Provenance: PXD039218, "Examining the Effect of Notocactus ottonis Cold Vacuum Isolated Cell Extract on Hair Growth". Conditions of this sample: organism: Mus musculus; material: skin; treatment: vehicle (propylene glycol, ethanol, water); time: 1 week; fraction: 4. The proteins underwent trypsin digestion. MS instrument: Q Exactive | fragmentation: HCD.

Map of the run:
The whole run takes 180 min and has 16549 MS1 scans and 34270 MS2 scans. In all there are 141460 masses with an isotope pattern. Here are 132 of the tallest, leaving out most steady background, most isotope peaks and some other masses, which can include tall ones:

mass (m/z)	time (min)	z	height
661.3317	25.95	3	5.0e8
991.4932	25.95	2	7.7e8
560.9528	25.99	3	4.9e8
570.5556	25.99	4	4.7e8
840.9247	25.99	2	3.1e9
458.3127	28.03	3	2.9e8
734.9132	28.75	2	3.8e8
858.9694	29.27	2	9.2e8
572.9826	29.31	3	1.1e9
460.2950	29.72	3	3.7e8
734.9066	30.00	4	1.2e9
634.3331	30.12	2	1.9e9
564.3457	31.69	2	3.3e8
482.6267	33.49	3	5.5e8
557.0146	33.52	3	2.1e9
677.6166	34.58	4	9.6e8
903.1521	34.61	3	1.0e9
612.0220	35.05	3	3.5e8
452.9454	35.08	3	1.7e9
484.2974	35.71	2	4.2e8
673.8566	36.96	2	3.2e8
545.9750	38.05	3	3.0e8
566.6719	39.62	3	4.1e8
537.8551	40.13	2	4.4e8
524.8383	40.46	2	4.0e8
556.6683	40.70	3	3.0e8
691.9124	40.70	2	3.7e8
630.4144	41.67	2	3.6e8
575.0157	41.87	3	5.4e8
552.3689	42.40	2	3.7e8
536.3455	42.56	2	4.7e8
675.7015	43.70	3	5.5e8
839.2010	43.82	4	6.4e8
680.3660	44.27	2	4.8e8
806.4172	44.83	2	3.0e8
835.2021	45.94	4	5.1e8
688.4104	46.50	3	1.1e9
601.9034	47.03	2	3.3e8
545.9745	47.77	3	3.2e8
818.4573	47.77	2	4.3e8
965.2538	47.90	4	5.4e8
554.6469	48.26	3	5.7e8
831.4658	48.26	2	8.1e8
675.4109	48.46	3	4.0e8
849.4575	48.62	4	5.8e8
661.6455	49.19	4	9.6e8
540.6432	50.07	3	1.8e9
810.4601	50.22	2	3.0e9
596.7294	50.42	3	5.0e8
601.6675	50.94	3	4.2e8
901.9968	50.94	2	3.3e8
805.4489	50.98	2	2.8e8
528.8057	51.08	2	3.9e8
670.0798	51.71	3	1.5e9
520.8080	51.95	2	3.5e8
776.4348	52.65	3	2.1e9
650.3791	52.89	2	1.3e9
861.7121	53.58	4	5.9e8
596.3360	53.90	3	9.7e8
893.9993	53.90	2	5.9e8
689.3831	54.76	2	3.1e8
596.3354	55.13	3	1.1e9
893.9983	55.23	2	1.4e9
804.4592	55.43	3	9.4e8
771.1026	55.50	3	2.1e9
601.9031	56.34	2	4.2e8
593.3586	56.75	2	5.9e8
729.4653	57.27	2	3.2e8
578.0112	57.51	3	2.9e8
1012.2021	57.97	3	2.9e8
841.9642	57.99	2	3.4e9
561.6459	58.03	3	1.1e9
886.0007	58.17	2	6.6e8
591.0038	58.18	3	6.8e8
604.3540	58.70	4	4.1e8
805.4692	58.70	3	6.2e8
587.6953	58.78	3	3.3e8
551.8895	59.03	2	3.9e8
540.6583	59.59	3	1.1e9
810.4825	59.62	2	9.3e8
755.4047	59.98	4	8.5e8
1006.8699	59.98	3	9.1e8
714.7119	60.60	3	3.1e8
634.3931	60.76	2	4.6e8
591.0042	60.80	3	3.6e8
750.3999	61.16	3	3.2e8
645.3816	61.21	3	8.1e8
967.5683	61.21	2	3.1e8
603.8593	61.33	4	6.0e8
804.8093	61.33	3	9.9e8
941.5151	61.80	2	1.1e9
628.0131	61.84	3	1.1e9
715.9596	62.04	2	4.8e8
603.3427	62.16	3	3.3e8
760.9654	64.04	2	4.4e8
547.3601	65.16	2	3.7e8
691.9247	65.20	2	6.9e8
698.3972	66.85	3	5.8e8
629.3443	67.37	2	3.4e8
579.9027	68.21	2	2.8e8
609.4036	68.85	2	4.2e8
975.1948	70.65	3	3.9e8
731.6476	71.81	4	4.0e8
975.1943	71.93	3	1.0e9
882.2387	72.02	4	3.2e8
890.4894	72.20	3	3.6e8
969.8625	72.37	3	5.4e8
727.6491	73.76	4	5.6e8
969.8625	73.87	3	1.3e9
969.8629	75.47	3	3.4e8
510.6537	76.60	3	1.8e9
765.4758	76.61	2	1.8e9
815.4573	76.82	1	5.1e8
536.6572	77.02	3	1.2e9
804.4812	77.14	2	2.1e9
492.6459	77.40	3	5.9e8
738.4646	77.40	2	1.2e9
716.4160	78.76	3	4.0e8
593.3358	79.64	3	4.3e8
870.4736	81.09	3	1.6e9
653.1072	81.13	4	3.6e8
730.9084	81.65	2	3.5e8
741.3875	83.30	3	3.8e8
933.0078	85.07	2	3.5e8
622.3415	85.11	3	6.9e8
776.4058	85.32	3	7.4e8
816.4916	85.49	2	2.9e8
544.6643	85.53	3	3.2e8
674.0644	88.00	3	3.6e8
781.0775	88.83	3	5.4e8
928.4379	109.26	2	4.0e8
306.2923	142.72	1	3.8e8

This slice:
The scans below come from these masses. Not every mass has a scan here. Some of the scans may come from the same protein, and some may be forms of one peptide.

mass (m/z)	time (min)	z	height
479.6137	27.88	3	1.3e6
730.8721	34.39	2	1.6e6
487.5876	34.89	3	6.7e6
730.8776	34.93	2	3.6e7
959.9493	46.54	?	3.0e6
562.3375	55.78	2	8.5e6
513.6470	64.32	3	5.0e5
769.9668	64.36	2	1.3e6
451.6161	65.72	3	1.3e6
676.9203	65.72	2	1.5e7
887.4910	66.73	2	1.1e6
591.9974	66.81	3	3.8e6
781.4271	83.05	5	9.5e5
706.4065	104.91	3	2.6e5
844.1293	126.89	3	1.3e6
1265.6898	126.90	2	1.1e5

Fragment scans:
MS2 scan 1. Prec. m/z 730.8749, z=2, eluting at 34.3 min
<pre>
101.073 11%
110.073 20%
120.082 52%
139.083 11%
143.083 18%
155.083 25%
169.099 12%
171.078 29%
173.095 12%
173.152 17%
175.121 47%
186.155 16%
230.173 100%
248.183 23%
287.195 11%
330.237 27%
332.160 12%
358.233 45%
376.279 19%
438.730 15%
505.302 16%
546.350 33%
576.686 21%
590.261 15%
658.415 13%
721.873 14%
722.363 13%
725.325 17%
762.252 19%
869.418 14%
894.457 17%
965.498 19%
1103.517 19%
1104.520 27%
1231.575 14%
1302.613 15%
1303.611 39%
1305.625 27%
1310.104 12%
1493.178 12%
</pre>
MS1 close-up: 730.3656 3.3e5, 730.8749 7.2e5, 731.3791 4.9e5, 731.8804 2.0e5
ID: [TMT6plex]-QFSSQSAFSSR
Confidence: 0.98
Runners-up: none in contention
Source protein: Keratin, type II cytoskeletal 1b (Krt77, Q6IFZ6, Mus musculus) (or a close relative)
Fragment assignments: 101.07 [Imm-Q] | 120.08 [Imm-F] | 175.12 [y1+] | 230.17 [tag ion] | 330.24 [a1+] | 332.16 [y3-NH3+] | 358.23 [b1+] | 505.30 [b2+] | 721.87 [precursor-H2O++] | 722.36 [precursor-NH3++] | 869.42 [y8+] | 894.46 [b6+] | 965.50 [b7+] | 1103.52 [y10+]

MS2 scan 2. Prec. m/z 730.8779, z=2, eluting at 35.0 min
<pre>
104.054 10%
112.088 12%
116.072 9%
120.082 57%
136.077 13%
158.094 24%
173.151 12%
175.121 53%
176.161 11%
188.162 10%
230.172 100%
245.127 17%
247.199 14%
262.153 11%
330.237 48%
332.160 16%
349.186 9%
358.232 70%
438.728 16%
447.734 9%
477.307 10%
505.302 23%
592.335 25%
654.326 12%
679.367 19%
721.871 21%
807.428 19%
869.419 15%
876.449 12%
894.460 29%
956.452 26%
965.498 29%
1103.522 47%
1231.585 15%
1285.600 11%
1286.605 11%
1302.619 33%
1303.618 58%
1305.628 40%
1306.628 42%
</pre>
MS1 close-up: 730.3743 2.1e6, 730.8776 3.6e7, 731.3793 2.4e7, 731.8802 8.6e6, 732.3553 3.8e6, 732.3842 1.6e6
Same precursor as scan 1. The peaks in common include that scan's b1+, b2+, b6+, b7+, y1+, y8+ and y10+.
ID: [TMT6plex]-QFSSQSAFSSR
Confidence: 0.99
Runners-up: none in contention
Source protein: Keratin, type II cytoskeletal 1b (Krt77, Q6IFZ6, Mus musculus) (or a close relative)
Fragment assignments: 112.09 [Imm-R-NH3] | 120.08 [Imm-F] | 158.09 [y1-NH3+] | 175.12 [y1+] | 230.17 [tag ion] | 245.13 [y2-NH3+] | 262.15 [y2+] | 330.24 [a1+] | 332.16 [y3-NH3+] | 349.19 [y3+] | 358.23 [b1+] | 477.31 [a2+] | 505.30 [b2+] | 592.34 [b3+] | 654.33 [y6+] | 679.37 [b4+] | 721.87 [precursor-H2O++] | 807.43 [b5+] | 869.42 [y8+] | 876.45 [b6-H2O+] | 894.46 [b6+] | 956.45 [y9+] | 965.50 [b7+] | 1103.52 [y10+]

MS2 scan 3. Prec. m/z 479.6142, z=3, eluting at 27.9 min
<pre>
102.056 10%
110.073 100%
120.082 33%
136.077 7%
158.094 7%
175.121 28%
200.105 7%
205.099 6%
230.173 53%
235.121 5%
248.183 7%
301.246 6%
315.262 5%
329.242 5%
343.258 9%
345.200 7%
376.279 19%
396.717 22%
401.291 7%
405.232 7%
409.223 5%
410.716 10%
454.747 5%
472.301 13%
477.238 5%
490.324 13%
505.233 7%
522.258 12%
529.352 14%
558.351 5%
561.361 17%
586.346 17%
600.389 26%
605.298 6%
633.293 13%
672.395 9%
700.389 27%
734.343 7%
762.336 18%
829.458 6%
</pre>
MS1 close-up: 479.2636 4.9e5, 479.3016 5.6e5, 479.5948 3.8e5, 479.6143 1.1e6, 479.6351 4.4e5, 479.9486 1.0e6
ID: [TMT6plex]-LENNHAQLLR
Confidence: 0.99
Runners-up: none in contention
Source protein: Caveolae-associated protein 2 (Cavin2, Q63918, Mus musculus)
Fragment assignments: 102.06 [Imm-E] | 110.07 [Imm-H] | 158.09 [y1-NH3+] | 175.12 [y1+] | 200.11 [int(AQ)] | 230.17 [tag ion] | 315.26 [a1+] | 343.26 [b1+] | 401.29 [y3+] | 410.72 [b5-NH3++] | 454.75 [b6++] | 472.30 [b2+] | 529.35 [y4+] | 558.35 [a3+] | 586.35 [b3+] | 600.39 [y5+] | 672.40 [a4+] | 700.39 [b4+]

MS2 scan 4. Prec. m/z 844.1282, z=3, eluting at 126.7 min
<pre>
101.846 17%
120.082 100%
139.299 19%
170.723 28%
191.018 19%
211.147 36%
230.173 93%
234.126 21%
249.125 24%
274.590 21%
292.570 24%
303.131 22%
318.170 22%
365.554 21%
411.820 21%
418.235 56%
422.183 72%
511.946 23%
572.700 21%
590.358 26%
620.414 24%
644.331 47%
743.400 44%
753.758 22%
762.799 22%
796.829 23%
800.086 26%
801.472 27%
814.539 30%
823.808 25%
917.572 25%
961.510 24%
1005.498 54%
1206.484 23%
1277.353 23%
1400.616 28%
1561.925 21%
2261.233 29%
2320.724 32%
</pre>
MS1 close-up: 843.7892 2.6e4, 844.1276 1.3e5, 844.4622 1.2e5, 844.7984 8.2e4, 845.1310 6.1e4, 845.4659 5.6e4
ID: [TMT6plex]-GMPEVFDFNFVTMK[TMT6plex]PILS
Confidence: 0.90
Runners-up: none in contention
Source protein: Phospholipase B-like 1 (Plbd1, Q8VCI0, Mus musculus)
Fragment assignments: 120.08 [Imm-F] | 230.17 [tag ion] | 418.24 [b2+] | 590.36 [int(TMK[TMT6plex])] | 644.33 [b4+] | 743.40 [b5+] | 917.57 [y6+] | 1005.50 [b7+]

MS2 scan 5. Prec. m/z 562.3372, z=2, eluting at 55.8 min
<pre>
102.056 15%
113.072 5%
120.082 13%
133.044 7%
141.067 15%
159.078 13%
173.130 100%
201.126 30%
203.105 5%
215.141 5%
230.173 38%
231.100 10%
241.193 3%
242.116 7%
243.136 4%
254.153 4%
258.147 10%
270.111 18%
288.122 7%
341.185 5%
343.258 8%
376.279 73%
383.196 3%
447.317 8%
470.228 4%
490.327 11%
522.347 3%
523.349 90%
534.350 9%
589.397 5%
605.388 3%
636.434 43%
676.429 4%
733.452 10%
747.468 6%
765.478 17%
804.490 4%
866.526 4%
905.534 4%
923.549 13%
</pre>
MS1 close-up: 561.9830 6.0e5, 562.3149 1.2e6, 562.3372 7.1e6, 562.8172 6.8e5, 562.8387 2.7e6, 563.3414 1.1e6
ID: SLGTELFK[TMT6plex]
Confidence: 0.99
Runners-up: none in contention
Source protein: Myosin-2 (Myh2, G3UW82, Mus musculus)
Fragment assignments: 102.06 [Imm-E] | 120.08 [Imm-F] | 141.07 [int(GT-H2O)] | 159.08 [int(GT)] | 173.13 [a2+] | 201.13 [b2+] | 203.11 [int(TE-CO)] | 215.14 [int(EL-CO)] | 230.17 [tag ion] | 231.10 [int(TE)] | 243.14 [int(EL)] | 258.15 [b3+] | 270.11 [int(GTE-H2O)] | 288.12 [int(GTE)] | 341.19 [b4-H2O+] | 376.28 [y1+] | 470.23 [b5-H2O+] | 523.35 [y2+] | 636.43 [y3+] | 747.47 [y4-H2O+] | 765.48 [y4+] | 866.53 [y5+] | 905.53 [y6-H2O+] | 923.55 [y6+]

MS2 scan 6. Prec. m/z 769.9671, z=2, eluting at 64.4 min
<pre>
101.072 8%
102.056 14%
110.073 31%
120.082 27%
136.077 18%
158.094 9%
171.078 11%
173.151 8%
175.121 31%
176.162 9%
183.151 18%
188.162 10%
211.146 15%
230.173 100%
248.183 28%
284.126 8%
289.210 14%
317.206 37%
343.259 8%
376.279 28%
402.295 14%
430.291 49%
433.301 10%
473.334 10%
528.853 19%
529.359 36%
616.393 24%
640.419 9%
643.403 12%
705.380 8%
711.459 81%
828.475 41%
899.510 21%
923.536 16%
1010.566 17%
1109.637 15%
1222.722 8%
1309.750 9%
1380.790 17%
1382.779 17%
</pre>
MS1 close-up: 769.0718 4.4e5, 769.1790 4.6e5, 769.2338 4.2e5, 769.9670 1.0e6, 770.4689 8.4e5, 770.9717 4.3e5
ID: [TMT6plex]-SLVSPDAPLVGVR
Confidence: 0.99
Runners-up: none in contention
Source protein: Immunity-related GTPase family Q protein (Irgq, Q8VIM9, Mus musculus)
Fragment assignments: 158.09 [y1-NH3+] | 175.12 [y1+] | 183.15 [int(PL-CO)] | 211.15 [int(PL)] | 230.17 [tag ion] | 284.13 [int(PDA)] | 289.21 [a1+] | 317.21 [b1+] | 402.30 [a2+] | 430.29 [b2+] | 529.36 [b3+] | 616.39 [b4+] | 640.42 [y6+] | 711.46 [y7+] | 828.48 [b6+] | 899.51 [b7+] | 923.54 [y9+] | 1010.57 [y10+] | 1109.64 [b9+] | 1222.72 [y12+]

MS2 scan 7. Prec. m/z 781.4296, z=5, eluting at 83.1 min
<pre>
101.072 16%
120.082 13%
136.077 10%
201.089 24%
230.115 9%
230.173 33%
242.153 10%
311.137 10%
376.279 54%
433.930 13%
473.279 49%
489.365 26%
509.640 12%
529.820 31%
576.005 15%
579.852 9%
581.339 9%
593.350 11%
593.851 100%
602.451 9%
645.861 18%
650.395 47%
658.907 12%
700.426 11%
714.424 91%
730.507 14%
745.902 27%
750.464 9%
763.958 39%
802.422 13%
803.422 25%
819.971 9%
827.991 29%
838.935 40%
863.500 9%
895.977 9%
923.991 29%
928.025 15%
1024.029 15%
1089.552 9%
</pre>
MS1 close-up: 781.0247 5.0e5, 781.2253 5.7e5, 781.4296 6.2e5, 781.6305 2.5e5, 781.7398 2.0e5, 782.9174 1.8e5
ID: [TMT6plex]-EK[TMT6plex]NDLQLQVQAEAEGLADAEERC[Carbamidomethyl]DQLIK[TMT6plex] picked at isotope +2
Confidence: 0.99
Runners-up: none in contention
Source protein: Myosin-2 (Myh2, G3UW82, Mus musculus)
Fragment assignments: 101.07 [Imm-Q] | 201.09 [int(AE)] | 230.17 [tag ion] | 242.15 [int(LQ)] | 376.28 [y1+] | 473.28 [b4++] | 489.37 [y2+] | 529.82 [b5++] | 581.34 [y7++] | 593.85 [b6++] | 602.45 [y3+] | 645.86 [y8++] | 650.40 [b7++] | 700.43 [int(K[TMT6plex]NDL)] | 714.42 [b8++] | 730.51 [y4+] | 745.90 [y10++] | 763.96 [b9++] | 803.42 [y11++] | 827.99 [b10++] | 838.94 [y12++] | 863.50 [b11++] | 923.99 [y14++] | 928.03 [b12++] | 1024.03 [y16++]

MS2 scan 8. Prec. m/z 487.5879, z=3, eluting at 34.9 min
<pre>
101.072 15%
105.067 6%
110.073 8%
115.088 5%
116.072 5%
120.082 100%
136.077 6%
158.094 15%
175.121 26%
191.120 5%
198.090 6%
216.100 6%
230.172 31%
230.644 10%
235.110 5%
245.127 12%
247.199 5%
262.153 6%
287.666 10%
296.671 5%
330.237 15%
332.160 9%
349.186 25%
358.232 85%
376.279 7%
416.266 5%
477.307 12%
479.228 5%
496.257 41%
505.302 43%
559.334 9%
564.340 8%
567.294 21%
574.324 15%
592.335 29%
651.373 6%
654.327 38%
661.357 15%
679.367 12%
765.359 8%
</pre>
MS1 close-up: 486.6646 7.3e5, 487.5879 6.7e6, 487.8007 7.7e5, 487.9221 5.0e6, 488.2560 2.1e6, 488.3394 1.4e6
Same neutral mass as scan 2, at another charge and at about the same time. Shared peaks include scan 2's b1+, b2+, b3+, b4+, y1+, y2+, y3+ and y6+.
ID: [TMT6plex]-QFSSQSAFSSR
Confidence: 0.99
Runners-up: none in contention
Source protein: Keratin, type II cytoskeletal 1b (Krt77, Q6IFZ6, Mus musculus) (or a close relative)
Fragment assignments: 101.07 [Imm-Q] | 120.08 [Imm-F] | 158.09 [y1-NH3+] | 175.12 [y1+] | 198.09 [int(SQ-H2O)] | 216.10 [int(SQ)] | 230.17 [tag ion] | 235.11 [int(FS)] | 245.13 [y2-NH3+] | 262.15 [y2+] | 330.24 [a1+] | 332.16 [y3-NH3+] | 349.19 [y3+] | 358.23 [b1+] | 477.31 [a2+] | 479.23 [y4-NH3+] | 496.26 [y4+] | 505.30 [b2+] | 564.34 [a3+] | 567.29 [y5+] | 574.32 [b3-H2O+] | 592.34 [b3+] | 651.37 [a4+] | 654.33 [y6+] | 661.36 [b4-H2O+] | 679.37 [b4+] | 765.36 [y7-NH3+]

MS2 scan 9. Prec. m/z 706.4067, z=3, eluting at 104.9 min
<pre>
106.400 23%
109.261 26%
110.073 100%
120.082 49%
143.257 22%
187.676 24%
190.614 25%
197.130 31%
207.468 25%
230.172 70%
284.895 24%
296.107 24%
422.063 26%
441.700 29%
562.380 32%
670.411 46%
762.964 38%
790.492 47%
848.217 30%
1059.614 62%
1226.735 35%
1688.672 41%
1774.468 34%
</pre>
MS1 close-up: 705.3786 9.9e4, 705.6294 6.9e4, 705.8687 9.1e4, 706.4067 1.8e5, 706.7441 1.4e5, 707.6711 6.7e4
ID: [TMT6plex]-ALQQIFEHMLDVSK[TMT6plex]
Confidence: 0.90
Runners-up: none in contention
Source protein: Complement C2 (Gm20547, B8JJN0, Mus musculus)
Fragment assignments: 110.07 [Imm-H] | 120.08 [Imm-F] | 230.17 [tag ion] | 562.38 [y3+] | 670.41 [b4+] | 790.49 [y5+] | 1059.61 [b7+]

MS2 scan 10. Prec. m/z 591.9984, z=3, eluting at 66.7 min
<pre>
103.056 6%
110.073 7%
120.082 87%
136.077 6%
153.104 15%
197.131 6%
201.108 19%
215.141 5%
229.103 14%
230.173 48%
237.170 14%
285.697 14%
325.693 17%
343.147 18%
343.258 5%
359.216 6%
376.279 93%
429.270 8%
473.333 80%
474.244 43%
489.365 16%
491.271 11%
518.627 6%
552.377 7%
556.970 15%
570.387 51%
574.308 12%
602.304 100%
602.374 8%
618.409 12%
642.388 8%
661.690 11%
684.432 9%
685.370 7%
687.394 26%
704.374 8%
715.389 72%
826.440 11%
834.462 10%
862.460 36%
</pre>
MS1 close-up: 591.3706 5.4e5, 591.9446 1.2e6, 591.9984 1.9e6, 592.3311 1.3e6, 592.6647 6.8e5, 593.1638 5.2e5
ID: [TMT6plex]-EDQIFPMNPPK[TMT6plex]
Confidence: 0.99
Runners-up: none in contention
Source protein: Myosin-2 (Myh2, G3UW82, Mus musculus)
Fragment assignments: 120.08 [Imm-F] | 201.11 [int(PM-CO)] | 229.10 [int(PM)] | 230.17 [tag ion] | 237.17 [y2++] | 285.70 [y3++] | 343.15 [int(PMN)] | 359.22 [b1+] | 376.28 [y1+] | 473.33 [y2+] | 474.24 [b2+] | 552.38 [y3-H2O+] | 570.39 [y3+] | 574.31 [a3+] | 602.30 [b3+] | 684.43 [y4+] | 687.39 [a4+] | 715.39 [b4+] | 834.46 [a5+] | 862.46 [b5+]

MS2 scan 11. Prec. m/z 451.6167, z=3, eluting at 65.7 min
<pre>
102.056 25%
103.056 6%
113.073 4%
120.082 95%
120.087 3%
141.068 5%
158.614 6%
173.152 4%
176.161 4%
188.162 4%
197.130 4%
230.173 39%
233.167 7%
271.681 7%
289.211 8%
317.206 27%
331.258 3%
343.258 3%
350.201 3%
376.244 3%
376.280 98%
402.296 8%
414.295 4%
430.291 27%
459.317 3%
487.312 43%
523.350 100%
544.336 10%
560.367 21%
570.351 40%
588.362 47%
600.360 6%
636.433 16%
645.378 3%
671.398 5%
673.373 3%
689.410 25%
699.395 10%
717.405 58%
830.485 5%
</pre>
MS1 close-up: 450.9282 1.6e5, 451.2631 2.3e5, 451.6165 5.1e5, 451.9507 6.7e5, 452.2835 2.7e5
Compared with scan 5, the neutral mass is about 229.17 Da heavier. Shared peaks include that scan's y1+, y2+ and y3+. Moved by the same mass: that scan's b2+ to 430.29, b3+ to 487.31.
ID: [TMT6plex]-SLGTELFK[TMT6plex]
Confidence: 0.99
Runners-up: none in contention
Source protein: Myosin-2 (Myh2, G3UW82, Mus musculus)
Fragment assignments: 102.06 [Imm-E] | 120.08 [Imm-F] | 230.17 [tag ion] | 289.21 [a1+] | 317.21 [b1+] | 376.28 [y1+] | 402.30 [a2+] | 430.29 [b2+] | 459.32 [a3+] | 487.31 [b3+] | 523.35 [y2+] | 560.37 [a4+] | 570.35 [b4-H2O+] | 588.36 [b4+] | 636.43 [y3+] | 689.41 [a5+] | 699.40 [b5-H2O+] | 717.41 [b5+] | 830.49 [b6+]

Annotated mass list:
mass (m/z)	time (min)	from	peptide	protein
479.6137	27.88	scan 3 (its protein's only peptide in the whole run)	[TMT6plex]-LENNHAQLLR	Cavin2 (rests on one peptide)
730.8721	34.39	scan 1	[TMT6plex]-QFSSQSAFSSR	Krt77 (or a close relative)
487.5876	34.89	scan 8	[TMT6plex]-QFSSQSAFSSR	Krt77 (or a close relative)
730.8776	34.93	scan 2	[TMT6plex]-QFSSQSAFSSR	Krt77 (or a close relative)
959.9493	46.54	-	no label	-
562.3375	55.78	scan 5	SLGTELFK[TMT6plex]	Myh2
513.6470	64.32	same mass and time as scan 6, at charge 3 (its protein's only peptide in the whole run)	[TMT6plex]-SLVSPDAPLVGVR	Irgq (rests on one peptide)
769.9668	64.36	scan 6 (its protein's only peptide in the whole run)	[TMT6plex]-SLVSPDAPLVGVR	Irgq (rests on one peptide)
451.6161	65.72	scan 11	[TMT6plex]-SLGTELFK[TMT6plex]	Myh2
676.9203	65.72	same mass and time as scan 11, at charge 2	[TMT6plex]-SLGTELFK[TMT6plex]	Myh2
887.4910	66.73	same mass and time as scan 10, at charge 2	[TMT6plex]-EDQIFPMNPPK[TMT6plex]	Myh2
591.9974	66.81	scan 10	[TMT6plex]-EDQIFPMNPPK[TMT6plex]	Myh2
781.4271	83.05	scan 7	[TMT6plex]-EK[TMT6plex]NDLQLQVQAEAEGLADAEERC[Carbamidomethyl]DQLIK[TMT6plex] picked at isotope +2	Myh2
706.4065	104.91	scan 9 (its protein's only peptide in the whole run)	[TMT6plex]-ALQQIFEHMLDVSK[TMT6plex]	Complement C2 (B8JJN0) (rests on one peptide)
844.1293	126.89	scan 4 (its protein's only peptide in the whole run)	[TMT6plex]-GMPEVFDFNFVTMK[TMT6plex]PILS	Plbd1 (rests on one peptide)
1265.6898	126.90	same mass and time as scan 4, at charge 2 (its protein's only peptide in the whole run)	[TMT6plex]-GMPEVFDFNFVTMK[TMT6plex]PILS	Plbd1 (rests on one peptide)

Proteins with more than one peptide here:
- Scans 5, 7, 10 and 11: 3 peptides of Myosin-2 (Myh2, G3UW82, Mus musculus). These scans cover residues 74-84, 890-917 and 1483-1490 of its 1942 residues.